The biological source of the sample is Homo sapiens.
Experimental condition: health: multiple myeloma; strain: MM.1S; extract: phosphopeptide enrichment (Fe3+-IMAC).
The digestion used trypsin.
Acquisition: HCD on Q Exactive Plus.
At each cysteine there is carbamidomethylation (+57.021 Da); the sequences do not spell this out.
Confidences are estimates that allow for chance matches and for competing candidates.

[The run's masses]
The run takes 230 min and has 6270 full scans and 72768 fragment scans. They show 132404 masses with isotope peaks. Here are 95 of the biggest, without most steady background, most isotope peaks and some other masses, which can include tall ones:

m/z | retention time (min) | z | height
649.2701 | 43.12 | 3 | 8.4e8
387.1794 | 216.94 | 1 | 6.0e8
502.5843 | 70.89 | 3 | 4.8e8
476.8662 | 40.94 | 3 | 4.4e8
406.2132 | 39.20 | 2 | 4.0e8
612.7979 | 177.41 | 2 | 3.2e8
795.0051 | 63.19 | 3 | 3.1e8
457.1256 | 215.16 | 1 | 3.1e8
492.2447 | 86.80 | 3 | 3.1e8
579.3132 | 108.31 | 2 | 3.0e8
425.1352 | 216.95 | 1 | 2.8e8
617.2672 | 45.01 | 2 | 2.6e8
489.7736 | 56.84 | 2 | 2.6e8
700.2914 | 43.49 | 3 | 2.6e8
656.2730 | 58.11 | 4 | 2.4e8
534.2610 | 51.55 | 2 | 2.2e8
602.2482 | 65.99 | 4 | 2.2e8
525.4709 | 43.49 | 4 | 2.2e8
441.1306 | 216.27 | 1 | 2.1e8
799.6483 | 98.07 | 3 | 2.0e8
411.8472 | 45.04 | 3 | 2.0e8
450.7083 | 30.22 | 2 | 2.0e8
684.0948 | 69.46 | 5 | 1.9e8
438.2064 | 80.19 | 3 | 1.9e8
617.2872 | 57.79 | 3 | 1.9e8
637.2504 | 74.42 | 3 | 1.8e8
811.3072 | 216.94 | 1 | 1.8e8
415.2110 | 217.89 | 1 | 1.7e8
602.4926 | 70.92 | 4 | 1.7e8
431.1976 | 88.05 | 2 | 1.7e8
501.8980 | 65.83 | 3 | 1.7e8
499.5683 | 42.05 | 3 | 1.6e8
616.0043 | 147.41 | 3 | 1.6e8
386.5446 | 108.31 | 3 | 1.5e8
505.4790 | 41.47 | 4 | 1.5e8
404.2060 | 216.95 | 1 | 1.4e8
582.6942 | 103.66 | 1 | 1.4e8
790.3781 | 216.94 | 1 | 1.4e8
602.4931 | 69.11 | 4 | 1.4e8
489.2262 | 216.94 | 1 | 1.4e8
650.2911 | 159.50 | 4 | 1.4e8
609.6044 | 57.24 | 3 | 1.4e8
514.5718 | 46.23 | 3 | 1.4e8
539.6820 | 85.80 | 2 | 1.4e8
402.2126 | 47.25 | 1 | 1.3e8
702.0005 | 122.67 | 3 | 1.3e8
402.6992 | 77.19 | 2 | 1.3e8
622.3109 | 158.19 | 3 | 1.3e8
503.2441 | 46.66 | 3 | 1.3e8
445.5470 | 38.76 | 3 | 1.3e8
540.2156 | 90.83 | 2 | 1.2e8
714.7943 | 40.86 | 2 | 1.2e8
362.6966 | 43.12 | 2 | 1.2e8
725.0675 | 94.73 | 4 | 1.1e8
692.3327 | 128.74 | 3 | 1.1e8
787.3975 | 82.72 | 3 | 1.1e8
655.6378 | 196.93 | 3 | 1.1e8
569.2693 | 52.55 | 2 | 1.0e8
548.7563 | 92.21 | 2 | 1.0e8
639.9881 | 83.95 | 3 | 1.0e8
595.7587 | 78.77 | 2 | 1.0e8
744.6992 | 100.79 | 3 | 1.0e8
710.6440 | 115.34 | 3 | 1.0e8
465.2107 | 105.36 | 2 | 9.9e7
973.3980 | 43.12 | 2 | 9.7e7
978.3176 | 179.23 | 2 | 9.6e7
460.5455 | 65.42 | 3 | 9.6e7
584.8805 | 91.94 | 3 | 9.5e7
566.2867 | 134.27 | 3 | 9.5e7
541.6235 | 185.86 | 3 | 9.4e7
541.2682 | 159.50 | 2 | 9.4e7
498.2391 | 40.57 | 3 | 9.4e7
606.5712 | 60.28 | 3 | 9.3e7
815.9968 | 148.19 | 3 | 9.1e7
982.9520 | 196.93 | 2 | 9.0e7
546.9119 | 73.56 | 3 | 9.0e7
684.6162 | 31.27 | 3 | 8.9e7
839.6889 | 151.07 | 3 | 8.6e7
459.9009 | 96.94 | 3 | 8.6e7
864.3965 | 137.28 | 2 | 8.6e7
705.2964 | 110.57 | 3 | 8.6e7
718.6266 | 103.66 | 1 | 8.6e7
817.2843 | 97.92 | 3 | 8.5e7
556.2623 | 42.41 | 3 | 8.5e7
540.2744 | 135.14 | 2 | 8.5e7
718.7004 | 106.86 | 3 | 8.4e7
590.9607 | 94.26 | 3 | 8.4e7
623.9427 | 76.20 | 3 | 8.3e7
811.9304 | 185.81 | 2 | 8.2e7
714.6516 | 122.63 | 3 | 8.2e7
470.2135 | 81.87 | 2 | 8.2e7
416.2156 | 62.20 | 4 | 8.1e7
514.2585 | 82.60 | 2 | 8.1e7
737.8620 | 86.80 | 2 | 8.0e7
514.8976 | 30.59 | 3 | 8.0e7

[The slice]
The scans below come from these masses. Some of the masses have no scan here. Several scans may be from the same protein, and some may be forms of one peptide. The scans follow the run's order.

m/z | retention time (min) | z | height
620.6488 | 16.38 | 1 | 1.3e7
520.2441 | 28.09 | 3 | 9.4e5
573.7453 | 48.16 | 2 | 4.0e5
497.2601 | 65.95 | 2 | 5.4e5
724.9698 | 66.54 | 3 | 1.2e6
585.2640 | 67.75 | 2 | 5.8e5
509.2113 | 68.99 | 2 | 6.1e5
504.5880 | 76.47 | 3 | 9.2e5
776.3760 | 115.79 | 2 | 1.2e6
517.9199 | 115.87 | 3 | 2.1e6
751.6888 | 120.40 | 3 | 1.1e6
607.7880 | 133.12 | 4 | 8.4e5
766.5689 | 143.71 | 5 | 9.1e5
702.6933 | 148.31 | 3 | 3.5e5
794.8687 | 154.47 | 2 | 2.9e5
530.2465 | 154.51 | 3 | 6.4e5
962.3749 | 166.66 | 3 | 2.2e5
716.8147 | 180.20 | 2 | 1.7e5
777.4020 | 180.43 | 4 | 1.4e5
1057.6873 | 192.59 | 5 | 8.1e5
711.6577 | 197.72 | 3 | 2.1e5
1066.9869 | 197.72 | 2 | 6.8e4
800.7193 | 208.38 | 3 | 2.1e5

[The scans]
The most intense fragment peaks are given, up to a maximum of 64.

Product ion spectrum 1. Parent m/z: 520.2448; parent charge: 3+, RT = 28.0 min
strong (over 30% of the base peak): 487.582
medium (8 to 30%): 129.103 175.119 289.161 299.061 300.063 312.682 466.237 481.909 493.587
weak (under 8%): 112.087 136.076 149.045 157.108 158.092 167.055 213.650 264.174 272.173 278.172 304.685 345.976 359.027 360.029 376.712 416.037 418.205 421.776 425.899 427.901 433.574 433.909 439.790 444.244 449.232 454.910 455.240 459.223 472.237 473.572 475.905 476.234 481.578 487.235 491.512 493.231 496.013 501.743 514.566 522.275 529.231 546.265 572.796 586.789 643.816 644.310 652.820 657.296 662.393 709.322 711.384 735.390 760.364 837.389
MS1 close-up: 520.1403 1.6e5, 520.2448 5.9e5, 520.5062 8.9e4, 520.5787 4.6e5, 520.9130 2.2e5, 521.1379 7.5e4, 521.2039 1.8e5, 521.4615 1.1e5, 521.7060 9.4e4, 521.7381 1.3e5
Call: LRRES(+79.97)QYQENR
Confidence: confident
Source protein: DISP complex protein LRCH3 (LRCH3, Q96II8)
Fragment annotation: p-H3PO4(3+) at 487.582, b5-H3PO4(2+) at 312.682, y1 at 175.119, y2 at 289.161, immonium Y at 136.076, b6-H3PO4(2+) at 376.712, y4 at 546.265, b3(2+) at 213.650, y3 at 418.205, immonium R-NH3 at 112.087, p-NH3(3+) at 514.566, b9-H3PO4(2+) at 586.789, b10-H3PO4(2+) at 643.816, b4(2+) at 278.172, y6 at 837.389, b8-H3PO4(2+) at 522.275, y5 at 709.322, y4-NH3 at 529.231, y1-H2O at 157.108, y1-NH3 at 158.092

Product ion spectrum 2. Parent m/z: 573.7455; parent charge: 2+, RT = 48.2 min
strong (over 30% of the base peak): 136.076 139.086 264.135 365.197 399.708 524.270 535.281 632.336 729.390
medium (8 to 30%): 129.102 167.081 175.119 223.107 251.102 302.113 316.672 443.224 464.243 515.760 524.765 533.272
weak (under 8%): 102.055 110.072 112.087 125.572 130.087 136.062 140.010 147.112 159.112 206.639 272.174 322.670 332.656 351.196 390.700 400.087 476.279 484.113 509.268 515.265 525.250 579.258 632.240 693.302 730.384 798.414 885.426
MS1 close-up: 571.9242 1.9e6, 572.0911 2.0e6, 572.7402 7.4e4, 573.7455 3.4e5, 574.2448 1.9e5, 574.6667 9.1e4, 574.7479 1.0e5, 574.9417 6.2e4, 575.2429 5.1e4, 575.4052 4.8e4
Call: YSS(+79.97)PPASTTR
Confidence: confident
Source protein: Retinoblastoma-like protein 2 (RBL2, Q08999)
Fragment annotation: y8-H3PO4(2+) at 399.708, y6 at 632.336, y7(2+) at 365.197, immonium Y at 136.076, y7 at 729.390, y5 at 535.281, y6(2+) at 316.672, y1 at 175.119, y4 at 464.243, b2 at 251.102, y9-H3PO4(2+) at 443.224, a2 at 223.107, immonium R-NH3 at 112.087, y8-H3PO4 at 798.414, b3-H2O at 400.087

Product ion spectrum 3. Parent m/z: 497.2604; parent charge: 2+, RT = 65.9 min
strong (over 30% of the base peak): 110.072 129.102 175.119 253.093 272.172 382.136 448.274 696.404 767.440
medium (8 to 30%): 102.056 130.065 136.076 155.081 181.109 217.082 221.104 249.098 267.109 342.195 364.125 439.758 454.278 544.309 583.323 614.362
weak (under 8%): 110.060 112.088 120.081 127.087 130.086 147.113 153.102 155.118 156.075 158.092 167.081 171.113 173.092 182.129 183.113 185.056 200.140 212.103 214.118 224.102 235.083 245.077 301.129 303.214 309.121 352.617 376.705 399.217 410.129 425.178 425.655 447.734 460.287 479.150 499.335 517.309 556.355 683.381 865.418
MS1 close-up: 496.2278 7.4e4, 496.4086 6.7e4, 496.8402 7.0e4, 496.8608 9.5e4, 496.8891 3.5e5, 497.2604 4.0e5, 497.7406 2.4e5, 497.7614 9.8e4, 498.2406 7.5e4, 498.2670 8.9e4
Call: KALEIS(+79.97)PR
Confidence: confident
Source protein: Structure-specific endonuclease subunit SLX4 (SLX4, Q8IY92)
Fragment annotation: y2 at 272.172, y7-H3PO4 at 767.440, y6-H3PO4 at 696.404, y1 at 175.119, p-H3PO4(2+) at 448.274, y4-H3PO4 at 454.278, y5-H3PO4 at 583.323, immonium E at 102.056, b2-NH3 at 183.113, y1-NH3 at 158.092, b2 at 200.140, y7 at 865.418, immonium R-NH3 at 112.088, b2-H2O at 182.129, int. EIS(+79.97) at 410.129

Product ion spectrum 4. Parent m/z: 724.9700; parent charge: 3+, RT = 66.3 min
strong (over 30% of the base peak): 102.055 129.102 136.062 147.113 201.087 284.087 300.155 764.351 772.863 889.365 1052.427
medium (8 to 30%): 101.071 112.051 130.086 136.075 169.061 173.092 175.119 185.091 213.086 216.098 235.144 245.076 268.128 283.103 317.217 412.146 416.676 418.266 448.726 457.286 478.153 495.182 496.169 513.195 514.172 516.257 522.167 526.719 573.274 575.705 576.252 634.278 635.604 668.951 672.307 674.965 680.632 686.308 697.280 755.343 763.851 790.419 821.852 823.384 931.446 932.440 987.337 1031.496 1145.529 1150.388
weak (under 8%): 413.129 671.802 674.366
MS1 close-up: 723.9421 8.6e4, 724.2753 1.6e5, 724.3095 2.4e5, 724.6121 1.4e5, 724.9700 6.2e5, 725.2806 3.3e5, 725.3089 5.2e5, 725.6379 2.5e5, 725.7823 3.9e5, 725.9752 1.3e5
Call: QGDETPSTNNGS(+79.97)DDEKTGLK
Confidence: probable
Source protein: Rab GTPase-activating protein 1 (RABGAP1, Q9Y3P9)
Fragment annotation: y15-H3PO4(2+) at 772.863, y1-H2O at 129.102, b3-NH3 at 284.087, immonium E at 102.055, y1 at 147.113, y15(2+) at 821.852, y10-H3PO4 at 1031.496, y10-H3PO4(2+) at 516.257, b5-H2O at 513.195, b5-NH3 at 514.172, y3 at 317.217, y4 at 418.266, y1-NH3 at 130.086, y16-H3PO4(2+) at 823.384, y11-H3PO4 at 1145.529, y7 at 790.419, b7-H2O at 697.280, y11-H3PO4(2+) at 573.274, b2-NH3 at 169.061, b3-H2O at 283.103, b4-H2O at 412.146, a1 at 101.071, b4-NH3 at 413.129

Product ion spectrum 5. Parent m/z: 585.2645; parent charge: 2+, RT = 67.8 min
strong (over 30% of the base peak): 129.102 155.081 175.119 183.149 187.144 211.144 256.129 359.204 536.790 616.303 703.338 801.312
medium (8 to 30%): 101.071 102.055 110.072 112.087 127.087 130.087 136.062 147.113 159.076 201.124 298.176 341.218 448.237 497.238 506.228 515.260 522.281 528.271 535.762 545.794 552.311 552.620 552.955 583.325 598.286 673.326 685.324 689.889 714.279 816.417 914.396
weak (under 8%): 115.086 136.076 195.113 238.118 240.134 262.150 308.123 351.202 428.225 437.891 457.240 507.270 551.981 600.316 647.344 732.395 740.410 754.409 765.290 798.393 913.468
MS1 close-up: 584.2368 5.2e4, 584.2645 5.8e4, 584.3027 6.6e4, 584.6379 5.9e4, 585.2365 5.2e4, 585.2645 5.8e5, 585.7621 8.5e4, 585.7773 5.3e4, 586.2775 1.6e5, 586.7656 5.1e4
Call: TGPLSTSS(+79.97)PSR
Confidence: probable
Source protein: Structure-specific endonuclease subunit SLX4 (SLX4, Q8IY92)
Fragment annotation: y7-H3PO4 at 703.338, y3 at 359.204, y7 at 801.312, b3 at 256.129, y1 at 175.119, y6-H3PO4 at 616.303, y5-H3PO4 at 515.260, y9(2+) at 506.228, y6 at 714.279, y8-H3PO4 at 816.417, y8 at 914.396, b2 at 159.076, immonium R-NH3 at 112.087, int. PLS at 298.176, b4-H2O at 351.202, y2 at 262.150, b3-H2O at 238.118, y4-H3PO4 at 428.225, y9-H3PO4(2+) at 457.240, y9-H3PO4 at 913.468

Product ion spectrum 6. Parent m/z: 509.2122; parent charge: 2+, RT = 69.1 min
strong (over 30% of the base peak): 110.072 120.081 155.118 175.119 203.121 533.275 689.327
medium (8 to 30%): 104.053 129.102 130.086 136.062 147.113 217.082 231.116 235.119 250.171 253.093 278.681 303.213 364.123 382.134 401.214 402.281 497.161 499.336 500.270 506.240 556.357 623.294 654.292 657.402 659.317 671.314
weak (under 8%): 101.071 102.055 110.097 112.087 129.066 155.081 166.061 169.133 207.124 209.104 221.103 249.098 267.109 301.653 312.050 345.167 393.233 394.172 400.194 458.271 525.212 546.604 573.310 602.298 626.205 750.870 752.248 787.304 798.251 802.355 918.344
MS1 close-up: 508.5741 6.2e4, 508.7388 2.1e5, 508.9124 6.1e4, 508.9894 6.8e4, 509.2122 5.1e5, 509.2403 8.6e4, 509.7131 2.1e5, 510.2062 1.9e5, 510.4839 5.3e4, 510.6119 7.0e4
Call: VMSS(+79.97)PSAMK
Confidence: confident
Source protein: BRCA1-associated RING domain protein 1 (BARD1, Q99728)
Fragment annotation: a2 at 203.121, y7-H3PO4 at 689.327, y5 at 533.275, y1-H2O at 129.102, immonium M at 104.053, y1 at 147.113, b2 at 231.116, y1-NH3 at 130.086, y6-H3PO4 at 602.298, y7-H3PO4(2+) at 345.167, y8 at 918.344, y7 at 787.304, y6-H3PO4(2+) at 301.653

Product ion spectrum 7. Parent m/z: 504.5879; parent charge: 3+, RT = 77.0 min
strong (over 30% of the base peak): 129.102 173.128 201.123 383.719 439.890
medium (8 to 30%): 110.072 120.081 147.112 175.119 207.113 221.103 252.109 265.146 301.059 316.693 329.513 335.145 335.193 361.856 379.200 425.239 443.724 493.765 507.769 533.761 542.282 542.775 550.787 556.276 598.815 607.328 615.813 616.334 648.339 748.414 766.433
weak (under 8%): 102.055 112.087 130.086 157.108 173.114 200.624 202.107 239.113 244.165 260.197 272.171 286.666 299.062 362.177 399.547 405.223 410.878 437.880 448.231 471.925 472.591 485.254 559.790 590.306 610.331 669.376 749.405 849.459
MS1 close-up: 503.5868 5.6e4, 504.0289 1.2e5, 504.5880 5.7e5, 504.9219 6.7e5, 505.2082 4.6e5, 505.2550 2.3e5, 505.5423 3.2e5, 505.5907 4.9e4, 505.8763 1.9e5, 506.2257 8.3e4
Call: SLLNHT(+79.97)PPSGRPR
Confidence: confident
Source protein: Serine/threonine-protein kinase tousled-like 1 (TLK1, Q9UKI8)
Fragment annotation: a2 at 173.128, y7(2+) at 383.719, b2 at 201.123, y7 at 766.433, immonium H at 110.072, y11-H3PO4(2+) at 607.328, y8-H3PO4(2+) at 425.239, y6(2+) at 335.193, int. NH at 252.109, y1 at 175.119, y10-H3PO4(2+) at 550.787, y7-H2O at 748.414, y7-NH3 at 749.405, y11(3+) at 437.880, y6 at 669.376, immonium R-NH3 at 112.087, p-H3PO4(3+) at 471.925, y2 at 272.171, y1-H2O at 157.108, y5(2+) at 286.666

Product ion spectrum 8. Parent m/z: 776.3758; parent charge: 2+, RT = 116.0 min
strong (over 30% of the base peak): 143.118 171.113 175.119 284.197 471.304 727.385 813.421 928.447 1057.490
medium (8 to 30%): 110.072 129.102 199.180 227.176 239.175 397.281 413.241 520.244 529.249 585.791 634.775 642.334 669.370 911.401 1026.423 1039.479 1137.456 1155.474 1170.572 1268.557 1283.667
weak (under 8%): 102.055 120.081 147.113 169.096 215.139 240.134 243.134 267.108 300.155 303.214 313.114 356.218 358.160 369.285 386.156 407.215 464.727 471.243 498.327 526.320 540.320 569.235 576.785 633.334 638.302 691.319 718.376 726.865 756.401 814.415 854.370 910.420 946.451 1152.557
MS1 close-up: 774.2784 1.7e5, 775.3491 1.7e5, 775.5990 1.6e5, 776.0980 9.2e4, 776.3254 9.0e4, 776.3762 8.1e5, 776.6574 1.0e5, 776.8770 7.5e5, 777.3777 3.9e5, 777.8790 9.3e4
Call: GILLEDGSES(+79.97)PAKR
Confidence: confident
Source protein: Retinoblastoma-like protein 2 (RBL2, Q08999)
Fragment annotation: b3 at 284.197, p-H3PO4(2+) at 727.385, y10-H3PO4 at 1057.490, b2 at 171.113, y9-H3PO4 at 928.447, y4 at 471.304, y1 at 175.119, y8-H3PO4 at 813.421, a2 at 143.118, y12-H3PO4(2+) at 642.334, y11-H3PO4(2+) at 585.791, y11-H3PO4 at 1170.572, y8 at 911.401, int. IL-CO at 199.180, int. IL at 227.176, y9 at 1026.423, y10-H3PO4(2+) at 529.249, b4 at 397.281, y11 at 1268.557, y10 at 1155.474, y6-H3PO4 at 669.370, y10-H2O at 1137.456, y11(2+) at 634.775, y12-H3PO4 at 1283.667, y7-H3PO4 at 756.401, int. LE at 243.134, y10-H2O(2+) at 569.235, int. LE-CO at 215.139, y2 at 303.214, immonium E at 102.055, y12(2+) at 691.319, a5 at 498.327, y5-H3PO4 at 540.320, y5 at 638.302, int. LLED at 471.243, a4 at 369.285, y8-H3PO4(2+) at 407.215, int. LED at 358.160, y9-H3PO4(2+) at 464.727, y7 at 854.370, int. LLE at 356.218, int. PA at 169.096, b5 at 526.320

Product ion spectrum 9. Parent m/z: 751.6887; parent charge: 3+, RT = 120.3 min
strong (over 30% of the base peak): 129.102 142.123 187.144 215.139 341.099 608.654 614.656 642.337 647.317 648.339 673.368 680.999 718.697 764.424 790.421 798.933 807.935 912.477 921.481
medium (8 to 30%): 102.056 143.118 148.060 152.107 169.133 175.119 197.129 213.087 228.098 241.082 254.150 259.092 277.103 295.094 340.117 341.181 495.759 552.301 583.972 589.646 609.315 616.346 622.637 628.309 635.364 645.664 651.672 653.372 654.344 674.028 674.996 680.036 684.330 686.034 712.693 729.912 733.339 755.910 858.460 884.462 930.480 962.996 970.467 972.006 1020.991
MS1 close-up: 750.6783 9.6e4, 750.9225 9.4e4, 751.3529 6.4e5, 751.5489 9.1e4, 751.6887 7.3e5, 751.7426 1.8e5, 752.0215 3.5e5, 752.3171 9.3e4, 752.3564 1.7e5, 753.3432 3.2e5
Call: LTGS(+79.97)TSS(+79.97)LNKLSVQSSGNRR picked at isotope +1
Confidence: probable
Next best: LTGS(+79.97)TS(+79.97)SLNKLSVQSSGNRR picked at isotope +1 [unlikely]
Localization is not certain.
Source protein: Exocyst complex component 1 (EXOC1, Q9NV70)
Fragment annotation for the first candidate: a2 at 187.144, b2 at 215.139, p-H3PO4(3+) at 718.697, y15-H3PO4(2+) at 807.935, y12(2+) at 673.368, y14-H3PO4(2+) at 764.424, y1 at 175.119, y16-H3PO4(2+) at 858.460, y13(2+) at 729.912, y10(2+) at 552.301, y18-H3PO4(2+) at 970.467, b3-H2O at 254.150, y9(2+) at 495.759, y19-H3PO4(2+) at 1020.991, b2-H2O at 197.129, y11(2+) at 616.346, b4-H3PO4 at 341.181

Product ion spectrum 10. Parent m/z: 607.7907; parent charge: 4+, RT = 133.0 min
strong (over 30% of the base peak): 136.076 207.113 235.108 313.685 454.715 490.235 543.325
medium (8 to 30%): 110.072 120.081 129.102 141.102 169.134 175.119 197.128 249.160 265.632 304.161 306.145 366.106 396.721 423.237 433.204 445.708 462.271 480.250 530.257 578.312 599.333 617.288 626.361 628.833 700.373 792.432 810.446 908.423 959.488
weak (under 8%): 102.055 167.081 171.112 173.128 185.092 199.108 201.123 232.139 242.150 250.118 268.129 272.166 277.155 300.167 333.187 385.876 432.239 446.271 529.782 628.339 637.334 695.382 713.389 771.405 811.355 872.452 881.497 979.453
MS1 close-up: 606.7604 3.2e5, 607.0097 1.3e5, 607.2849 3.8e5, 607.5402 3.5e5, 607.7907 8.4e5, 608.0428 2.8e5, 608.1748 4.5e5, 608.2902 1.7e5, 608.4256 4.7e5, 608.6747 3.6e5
Call: YIKENS(+79.97)PCVTPVSTATHSLSR picked at isotope +1
Confidence: probable
Source protein: Retinoblastoma-like protein 2 (RBL2, Q08999)
Fragment annotation: immonium Y at 136.076, a2 at 249.160, y11(2+) at 578.312, y9 at 959.488, y1 at 175.119, y9(2+) at 480.250, y12(2+) at 628.833, y6 at 700.373, immonium H at 110.072, y4 at 462.271, y5 at 599.333, b2 at 277.155, y10(2+) at 529.782, y8 at 872.452, y7 at 771.405, y11(3+) at 385.876, immonium E at 102.055, y5(2+) at 300.167

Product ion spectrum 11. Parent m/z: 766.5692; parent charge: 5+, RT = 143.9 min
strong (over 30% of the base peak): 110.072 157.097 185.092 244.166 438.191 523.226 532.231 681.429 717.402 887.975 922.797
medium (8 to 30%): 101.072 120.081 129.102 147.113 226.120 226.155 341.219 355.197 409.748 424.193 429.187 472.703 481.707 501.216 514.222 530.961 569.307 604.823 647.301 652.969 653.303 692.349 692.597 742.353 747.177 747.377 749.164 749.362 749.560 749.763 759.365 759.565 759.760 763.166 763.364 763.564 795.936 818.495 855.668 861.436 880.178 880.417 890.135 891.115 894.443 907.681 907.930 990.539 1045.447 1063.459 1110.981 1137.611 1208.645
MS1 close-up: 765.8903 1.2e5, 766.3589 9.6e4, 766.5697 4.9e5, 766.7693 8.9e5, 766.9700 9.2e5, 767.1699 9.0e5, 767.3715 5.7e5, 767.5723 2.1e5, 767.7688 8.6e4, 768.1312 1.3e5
Call: SPQNSHSHSTPSSSVRPNS(+79.97)PSPTALAFGDHPIVQPK
Confidence: possible
Next best: SPQNSHSHSTPSS(+79.97)SVRPNSPSPTALAFGDHPIVQPK [unlikely]; SPQNSHSHSTPSSS(+79.97)VRPNSPSPTALAFGDHPIVQPK [unlikely]; SPQNSHSHSTPS(+79.97)SSVRPNSPSPTALAFGDHPIVQPK [unlikely]
Localization is not certain.
Source protein: Serine/threonine-protein kinase tousled-like 1 (TLK1, Q9UKI8), if the peptide is right
Fragment annotation for the first candidate: y2 at 244.166, y6 at 681.429, a2 at 157.097, b10-H2O(2+) at 523.226, immonium H at 110.072, b2 at 185.092, y26(3+) at 922.797, y17(2+) at 887.975, b8(2+) at 438.191, b10(2+) at 532.231, y15(2+) at 795.936, b5 at 514.222, immonium Q at 101.072, y1-H2O at 129.102, y2-H2O at 226.155, y7(2+) at 409.748, b9(2+) at 481.707, y35(5+) iso1 at 749.362, y10 at 1137.611, b8-H2O(2+) at 429.187, y9 at 990.539, p-NH3(5+) at 763.166, b9-H2O(2+) at 472.703, y10(2+) at 569.307, y11 at 1208.645, immonium F at 120.081, p-NH3(5+) iso1 at 763.364, y35(5+) iso2 at 749.560, p-NH3(5+) iso2 at 763.564, b10 at 1063.459, y35(5+) iso3 at 749.763, y15(3+) at 530.961, y11(2+) at 604.823, y1 at 147.113, y3-NH3 at 355.197, y7 at 818.495, int. PQ at 226.120, y35(5+) at 749.164, b10-H2O at 1045.447, y24(3+) at 861.436, y6(2+) at 341.219, b21-H2O(2+) at 1110.981

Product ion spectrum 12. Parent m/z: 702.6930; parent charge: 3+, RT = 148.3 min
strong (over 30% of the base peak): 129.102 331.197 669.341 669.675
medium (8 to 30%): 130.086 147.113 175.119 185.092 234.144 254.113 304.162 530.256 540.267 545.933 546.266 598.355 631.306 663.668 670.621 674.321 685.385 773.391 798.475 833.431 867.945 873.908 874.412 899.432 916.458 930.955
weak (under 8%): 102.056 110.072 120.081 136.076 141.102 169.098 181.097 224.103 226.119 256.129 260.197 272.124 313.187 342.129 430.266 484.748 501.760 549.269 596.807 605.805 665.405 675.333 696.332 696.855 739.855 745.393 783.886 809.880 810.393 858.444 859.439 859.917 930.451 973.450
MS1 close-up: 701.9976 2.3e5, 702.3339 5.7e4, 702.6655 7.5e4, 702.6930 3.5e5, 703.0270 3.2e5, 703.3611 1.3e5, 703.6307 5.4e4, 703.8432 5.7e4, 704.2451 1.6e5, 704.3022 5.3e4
Call: SRGGTSQVGS(+79.97)PTLLSPAVPSK
Confidence: probable
Source protein: Structure-specific endonuclease subunit SLX4 (SLX4, Q8IY92)
Fragment annotation: y3 at 331.197, y1-H2O at 129.102, y1 at 147.113, y7 at 685.385, y1-NH3 at 130.086, y6 at 598.355, b7 at 674.321, b8 at 773.391, b6 at 546.266, b10-H3PO4 at 899.432, y2 at 234.144, y8 at 798.475, a8 at 745.393, y4 at 430.266, b12-H3PO4(2+) at 549.269, y3-H2O at 313.187, int. SPA at 256.129

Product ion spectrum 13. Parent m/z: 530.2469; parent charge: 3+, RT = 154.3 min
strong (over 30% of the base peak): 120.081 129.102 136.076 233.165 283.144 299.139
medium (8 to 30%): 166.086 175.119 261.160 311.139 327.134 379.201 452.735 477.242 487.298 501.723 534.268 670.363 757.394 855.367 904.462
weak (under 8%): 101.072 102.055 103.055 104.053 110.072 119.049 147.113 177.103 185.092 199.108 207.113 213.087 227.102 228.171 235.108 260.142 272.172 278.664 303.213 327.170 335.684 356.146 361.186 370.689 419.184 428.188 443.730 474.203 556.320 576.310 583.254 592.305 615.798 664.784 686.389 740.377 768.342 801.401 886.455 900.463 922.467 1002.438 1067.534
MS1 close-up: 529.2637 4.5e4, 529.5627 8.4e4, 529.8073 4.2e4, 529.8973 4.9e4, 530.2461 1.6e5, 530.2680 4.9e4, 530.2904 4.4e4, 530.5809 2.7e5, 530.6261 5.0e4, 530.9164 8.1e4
Call: IFYYFSNS(+79.97)PSKR
Confidence: confident
Source protein: Retinoblastoma-like protein 2 (RBL2, Q08999)
Fragment annotation: immonium F at 120.081, immonium Y at 136.076, a2 at 233.165, int. YY-CO at 299.139, int. FY-CO at 283.144, y8-H3PO4 at 904.462, y4 at 487.298, y7-H3PO4 at 757.394, y1 at 175.119, b2 at 261.160, int. YY at 327.134, y8-H3PO4(2+) at 452.735, int. FY at 311.139, y9-H3PO4(2+) at 534.268, y6-H3PO4 at 670.363, y7-H3PO4(2+) at 379.201, y8(2+) at 501.723, y7 at 855.367, y5-H3PO4 at 556.320, y10-H3PO4(2+) at 615.798, y8 at 1002.438, y9-H3PO4 at 1067.534, y7(2+) at 428.188, y9(2+) at 583.254, y6-H3PO4(2+) at 335.684, int. FS at 235.108, int. FYY at 474.203, int. FS-CO at 207.113, y10(2+) at 664.784, y2 at 303.213, int. PS at 185.092, y5-H3PO4(2+) at 278.664, y7-H2O(2+) at 419.184, y6 at 768.342

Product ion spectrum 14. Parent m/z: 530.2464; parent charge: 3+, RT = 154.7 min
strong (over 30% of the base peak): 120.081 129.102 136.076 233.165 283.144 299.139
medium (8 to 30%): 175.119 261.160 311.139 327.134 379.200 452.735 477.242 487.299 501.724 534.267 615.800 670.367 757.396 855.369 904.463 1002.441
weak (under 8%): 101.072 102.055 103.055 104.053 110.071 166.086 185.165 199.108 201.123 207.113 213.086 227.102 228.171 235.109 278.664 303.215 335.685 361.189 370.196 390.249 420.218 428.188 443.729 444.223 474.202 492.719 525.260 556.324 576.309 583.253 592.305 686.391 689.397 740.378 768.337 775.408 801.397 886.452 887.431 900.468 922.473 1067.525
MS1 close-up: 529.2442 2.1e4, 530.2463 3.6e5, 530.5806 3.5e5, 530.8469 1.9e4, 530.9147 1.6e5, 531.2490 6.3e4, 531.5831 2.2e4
The same precursor as scan 13 and at about the same time. Recurring here: scan 13's y2, y4, y6, y7, y7(2+), y8, y8(2+) and y9(2+).
Call: IFYYFSNS(+79.97)PSKR
Confidence: confident
Source protein: Retinoblastoma-like protein 2 (RBL2, Q08999)
Fragment annotation: immonium F at 120.081, immonium Y at 136.076, a2 at 233.165, int. YY-CO at 299.139, int. FY-CO at 283.144, y4 at 487.299, y8-H3PO4 at 904.463, y7-H3PO4 at 757.396, y1 at 175.119, b2 at 261.160, y8-H3PO4(2+) at 452.735, int. YY at 327.134, int. FY at 311.139, y6-H3PO4 at 670.367, y9-H3PO4(2+) at 534.267, y10-H3PO4(2+) at 615.800, y7-H3PO4(2+) at 379.200, y7 at 855.369, y8(2+) at 501.724, y8 at 1002.441, y5-H3PO4 at 556.324, y9-H3PO4 at 1067.525, y7(2+) at 428.188, y9(2+) at 583.253, y6-H3PO4(2+) at 335.685, int. FYY at 474.202, y8-H2O(2+) at 492.719, y5-H3PO4(2+) at 278.664, int. FS-CO at 207.113, y6 at 768.337, int. FS at 235.109, y2 at 303.215, y3 at 390.249

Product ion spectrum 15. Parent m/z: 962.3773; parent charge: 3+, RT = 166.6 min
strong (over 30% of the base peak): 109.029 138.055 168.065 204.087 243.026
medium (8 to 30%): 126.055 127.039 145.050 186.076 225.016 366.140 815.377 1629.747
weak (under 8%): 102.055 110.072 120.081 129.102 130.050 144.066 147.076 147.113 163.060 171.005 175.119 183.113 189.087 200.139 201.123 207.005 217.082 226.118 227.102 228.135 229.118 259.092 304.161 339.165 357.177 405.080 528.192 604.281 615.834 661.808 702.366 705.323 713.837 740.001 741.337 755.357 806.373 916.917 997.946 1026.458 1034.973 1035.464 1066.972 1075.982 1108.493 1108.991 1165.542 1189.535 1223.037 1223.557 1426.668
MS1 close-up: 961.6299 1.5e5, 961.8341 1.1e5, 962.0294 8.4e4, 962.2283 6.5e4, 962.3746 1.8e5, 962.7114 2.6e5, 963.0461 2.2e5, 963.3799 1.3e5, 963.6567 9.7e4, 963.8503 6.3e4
Call: ENSS(+79.97)EICSNNGECVCGQCVCRKR picked at isotope +2
Confidence: unlikely
Next best: ENS(+79.97)SEICSNNGECVCGQCVCRKR picked at isotope +2 [unlikely]; ENSSEICS(+79.97)NNGECVCGQCVCRKR picked at isotope +2 [unlikely]
Localization is not certain.
Source protein: Integrin beta-1 (ITGB1, P05556), if the peptide is right
Fragment annotation for the first candidate: y1 at 175.119, y9 at 1223.557, a1 at 102.055, y10(2+) at 661.808

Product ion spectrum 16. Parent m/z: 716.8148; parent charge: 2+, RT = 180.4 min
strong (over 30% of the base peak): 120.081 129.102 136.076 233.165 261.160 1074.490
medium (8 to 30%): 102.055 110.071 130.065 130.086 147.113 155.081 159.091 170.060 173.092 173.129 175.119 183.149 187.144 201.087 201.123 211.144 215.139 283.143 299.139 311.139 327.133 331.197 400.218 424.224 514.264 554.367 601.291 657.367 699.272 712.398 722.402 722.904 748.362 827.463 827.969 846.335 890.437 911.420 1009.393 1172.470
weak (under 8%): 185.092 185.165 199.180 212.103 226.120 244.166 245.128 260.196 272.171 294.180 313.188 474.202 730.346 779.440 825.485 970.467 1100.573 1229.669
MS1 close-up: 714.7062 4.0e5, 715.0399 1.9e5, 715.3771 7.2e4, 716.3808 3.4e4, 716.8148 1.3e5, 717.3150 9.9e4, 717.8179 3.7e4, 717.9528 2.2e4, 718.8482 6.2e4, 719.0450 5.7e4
Against scan 14, the neutral mass is about 156.10 Da lighter. The peaks in common include that scan's b2. Moved by the same mass: that scan's y2 to 147.113 (y1 here), y4 to 331.197 (y3 here), y7 to 699.272 (y6 here), y8 to 846.335 (y7 here).
Call: IFYYFSNS(+79.97)PSK
Confidence: confident
Source protein: Retinoblastoma-like protein 2 (RBL2, Q08999)
Fragment annotation: a2 at 233.165, immonium F at 120.081, b2 at 261.160, immonium Y at 136.076, y1-H2O at 129.102, y9-H3PO4 at 1074.490, y7-H3PO4 at 748.362, y3 at 331.197, y9 at 1172.470, int. YY-CO at 299.139, y1 at 147.113, y8-H3PO4 at 911.420, y7 at 846.335, y8 at 1009.393, y6 at 699.272, int. FY-CO at 283.143, y6-H3PO4 at 601.291, y1-NH3 at 130.086, int. FY at 311.139, y4-H3PO4 at 400.218, int. YY at 327.133, b3 at 424.224, y5-H3PO4 at 514.264, y3-H2O at 313.188, int. FYY at 474.202, int. PS at 185.092

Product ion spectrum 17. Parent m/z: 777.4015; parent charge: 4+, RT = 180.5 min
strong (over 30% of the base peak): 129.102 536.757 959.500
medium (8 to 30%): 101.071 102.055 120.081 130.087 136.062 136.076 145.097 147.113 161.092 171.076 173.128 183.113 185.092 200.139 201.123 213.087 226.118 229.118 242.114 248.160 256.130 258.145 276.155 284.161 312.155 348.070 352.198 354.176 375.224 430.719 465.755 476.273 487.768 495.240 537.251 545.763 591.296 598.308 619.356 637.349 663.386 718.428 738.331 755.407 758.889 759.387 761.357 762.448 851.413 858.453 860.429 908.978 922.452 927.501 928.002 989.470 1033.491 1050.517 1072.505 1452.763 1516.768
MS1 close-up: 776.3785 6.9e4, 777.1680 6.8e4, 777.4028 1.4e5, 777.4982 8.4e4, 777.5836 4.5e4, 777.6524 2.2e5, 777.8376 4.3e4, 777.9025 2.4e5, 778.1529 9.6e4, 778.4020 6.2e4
Call: TS(+79.97)PKPAVVETVTTAKPQQIQALM(+15.99)DEVTK
Confidence: probable
Next best: T(+79.97)SPKPAVVETVTTAKPQQIQALM(+15.99)DEVTK [unlikely]
Localization is not certain.
Source protein: Methionine--tRNA ligase, cytoplasmic (MARS1, P56192)
Fragment annotation for the first candidate: y1-H2O at 129.102, b10-H2O(2+) at 536.757, y17(2+) at 959.500, immonium E at 102.055, b7 at 761.357, y1 at 147.113, y8 at 922.452, int. TV at 201.123, int. AK at 200.139, y13 at 1516.768, y9 at 1050.517, y2 at 248.160, y15(2+) at 858.453, y7 at 851.413, y17-CH4SO(2+) iso1 at 928.002, b10-NH3(2+) at 537.251, y1-NH3 at 130.087, b10(2+) at 545.763, b7-H3PO4 at 663.386, b10-H2O at 1072.505, b8 at 860.429, y6 at 738.331, int. TV-CO at 173.128, b2-H3PO4 at 171.076, y16(2+) at 908.978, y17-CH4SO(2+) at 927.501, int. PQ at 226.118, int. VE at 229.118, b9 at 989.470, y4 at 476.273, immonium Q at 101.071, b9(2+) at 495.240, y13-CH4SO at 1452.763, b8(2+) at 430.719, int. PQQ at 354.176, y13(2+) iso1 at 759.387, b8-H3PO4 at 762.448, y13(2+) at 758.889, y9-NH3 at 1033.491, int. TV-H2O at 183.113, y5 at 591.296

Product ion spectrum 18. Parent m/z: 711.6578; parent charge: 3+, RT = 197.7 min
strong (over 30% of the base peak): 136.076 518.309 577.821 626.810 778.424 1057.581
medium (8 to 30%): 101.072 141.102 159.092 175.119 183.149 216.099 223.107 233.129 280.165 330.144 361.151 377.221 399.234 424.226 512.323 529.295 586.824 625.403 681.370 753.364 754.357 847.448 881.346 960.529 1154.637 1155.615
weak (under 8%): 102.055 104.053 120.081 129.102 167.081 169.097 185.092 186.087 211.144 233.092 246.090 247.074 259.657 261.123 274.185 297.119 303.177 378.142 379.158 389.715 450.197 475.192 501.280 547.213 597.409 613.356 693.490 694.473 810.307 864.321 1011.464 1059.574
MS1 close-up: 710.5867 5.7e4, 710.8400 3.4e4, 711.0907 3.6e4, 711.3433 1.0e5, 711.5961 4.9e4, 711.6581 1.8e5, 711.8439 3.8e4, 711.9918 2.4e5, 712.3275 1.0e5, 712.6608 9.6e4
Call: YSQANMDAPPLS(+79.97)PYPFVR
Confidence: confident
Source protein: Retinoblastoma-like protein 2 (RBL2, Q08999)
Fragment annotation: y10-H3PO4(2+) at 577.821, y4 at 518.309, y6 at 778.424, y9-H3PO4 at 1057.581, y10(2+) at 626.810, immonium Y at 136.076, y1 at 175.119, immonium Q at 101.072, y7-H3PO4 at 847.448, y7-H3PO4(2+) at 424.226, y10-H3PO4 at 1154.637, y8-H3PO4 at 960.529, int. PY-CO at 233.129, y9-H3PO4(2+) at 529.295, int. SQ at 216.099, int. PL-CO at 183.149, y5 at 681.370, b8 at 881.346, b3-H2O at 361.151, int. AP-CO at 141.102, a2 at 223.107, b5-NH3 at 547.213, immonium F at 120.081, y6(2+) at 389.715, int. NM at 246.090, b7 at 810.307, int. AP at 169.097, b8-NH3 at 864.321, y4(2+) at 259.657, immonium M at 104.053, int. MD at 247.074, y4-NH3 at 501.280, b4 at 450.197, int. PLS(+79.97) at 378.142, int. AN at 186.087, int. PY at 261.123, y2 at 274.185, int. PPLS(+79.97) at 475.192, int. PL at 211.144, b2-H2O at 233.092, b3 at 379.158

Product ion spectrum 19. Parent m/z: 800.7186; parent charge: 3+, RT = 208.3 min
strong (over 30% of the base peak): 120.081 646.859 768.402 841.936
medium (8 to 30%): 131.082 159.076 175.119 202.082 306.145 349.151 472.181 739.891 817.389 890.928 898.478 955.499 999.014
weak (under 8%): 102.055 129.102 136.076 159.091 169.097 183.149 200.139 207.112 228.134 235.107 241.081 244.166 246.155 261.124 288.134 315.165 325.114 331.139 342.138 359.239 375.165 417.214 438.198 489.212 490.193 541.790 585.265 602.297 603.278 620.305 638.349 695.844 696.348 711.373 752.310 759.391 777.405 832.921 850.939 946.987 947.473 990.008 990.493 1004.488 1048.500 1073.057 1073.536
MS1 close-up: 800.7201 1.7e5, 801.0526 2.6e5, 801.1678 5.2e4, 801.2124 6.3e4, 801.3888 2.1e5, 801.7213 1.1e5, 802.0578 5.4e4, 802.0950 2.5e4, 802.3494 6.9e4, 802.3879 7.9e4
Call: SAFSNLFGGEPLS(+79.97)YTRFSLAR
Confidence: possible
Next best: SAFSNLFGGEPLSYTRFS(+79.97)LAR [unlikely]; SAFSNLFGGEPLSYT(+79.97)RFSLAR [unlikely]
Localization is not certain.
Source protein: Transferrin receptor protein 1 (TFRC, P02786)
Fragment annotation for the first candidate: y15-H3PO4(2+) at 841.936, immonium F at 120.081, y14-H3PO4(2+) at 768.402, y11-H3PO4(2+) at 646.859, y16-H3PO4(2+) at 898.478, y18-H3PO4(2+) at 999.014, y17-H3PO4(2+) at 955.499, y13-H3PO4(2+) at 739.891, y1 at 175.119, y15(2+) at 890.928, y14(2+) at 817.389, b2 at 159.076, b3 at 306.145, a2 at 131.082, int. SN at 202.082, int. FSN at 349.151, y11(2+) iso1 at 696.348, y11(2+) at 695.844, immonium Y at 136.076, b5-NH3 at 490.193, int. FS at 235.107, b6 at 620.305, int. SNL at 315.165, y3 at 359.239, immonium E at 102.055, b6-NH3 at 603.278, y2 at 246.155, b4-H2O at 375.165, int. NL-CO at 200.139, y16(2+) at 947.473, b6-H2O at 602.297, y17(2+) at 1004.488, int. FSN-H2O at 331.139, int. FS-CO at 207.112, b3-H2O at 288.134, y9-H3PO4(2+) at 541.790, int. NL at 228.134, y12-H3PO4(2+) at 711.373, b5-H2O at 489.212

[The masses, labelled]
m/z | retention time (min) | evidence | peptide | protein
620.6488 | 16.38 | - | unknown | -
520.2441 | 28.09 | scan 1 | LRRES(+79.97)QYQENR | LRCH3
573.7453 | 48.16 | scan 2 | YSS(+79.97)PPASTTR | RBL2
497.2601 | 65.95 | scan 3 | KALEIS(+79.97)PR | SLX4
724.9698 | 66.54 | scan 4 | QGDETPSTNNGS(+79.97)DDEKTGLK | RABGAP1
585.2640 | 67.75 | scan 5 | TGPLSTSS(+79.97)PSR | SLX4
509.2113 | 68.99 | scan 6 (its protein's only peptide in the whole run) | VMSS(+79.97)PSAMK | BARD1 (rests on one peptide)
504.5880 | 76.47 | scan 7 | SLLNHT(+79.97)PPSGRPR | TLK1
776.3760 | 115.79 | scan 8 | GILLEDGSES(+79.97)PAKR | RBL2
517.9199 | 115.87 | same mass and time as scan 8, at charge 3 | GILLEDGSES(+79.97)PAKR | RBL2
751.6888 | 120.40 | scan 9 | LTGS(+79.97)TSS(+79.97)LNKLSVQSSGNRR picked at isotope +1 (site uncertain) | EXOC1
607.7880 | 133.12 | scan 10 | YIKENS(+79.97)PCVTPVSTATHSLSR picked at isotope +1 | RBL2
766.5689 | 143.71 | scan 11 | SPQNSHSHSTPSSSVRPNS(+79.97)PSPTALAFGDHPIVQPK (only a guess) | TLK1, if the peptide is right
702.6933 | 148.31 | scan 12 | SRGGTSQVGS(+79.97)PTLLSPAVPSK | SLX4
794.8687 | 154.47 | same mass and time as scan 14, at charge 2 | IFYYFSNS(+79.97)PSKR | RBL2
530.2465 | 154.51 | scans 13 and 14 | IFYYFSNS(+79.97)PSKR | RBL2
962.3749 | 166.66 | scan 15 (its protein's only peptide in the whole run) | ENSS(+79.97)EICSNNGECVCGQCVCRKR picked at isotope +2 (only a guess) | ITGB1, if the peptide is right (rests on one peptide)
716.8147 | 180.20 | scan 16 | IFYYFSNS(+79.97)PSK | RBL2
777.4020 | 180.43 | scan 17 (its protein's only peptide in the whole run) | TS(+79.97)PKPAVVETVTTAKPQQIQALM(+15.99)DEVTK (site uncertain) | MARS1 (rests on one peptide)
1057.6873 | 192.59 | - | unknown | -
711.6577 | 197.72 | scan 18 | YSQANMDAPPLS(+79.97)PYPFVR | RBL2
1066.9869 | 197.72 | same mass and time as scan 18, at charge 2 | YSQANMDAPPLS(+79.97)PYPFVR | RBL2
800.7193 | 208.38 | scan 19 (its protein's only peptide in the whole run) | SAFSNLFGGEPLS(+79.97)YTRFSLAR (site uncertain) | TFRC (rests on one peptide)

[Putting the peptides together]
- Scans 2, 8, 10, 13, 14, 16 and 18: 6 peptides of Retinoblastoma-like protein 2 (RBL2, Q08999). These scans cover residues 408-428, 670-679, 1024-1041, 1073-1084 and 1103-1116 of its 1139 residues.
- Scans 3, 5 and 12: 3 peptides of Structure-specific endonuclease subunit SLX4 (SLX4, Q8IY92). These scans cover residues 1061-1081, 1180-1187 and 1446-1456 of its 1834 residues.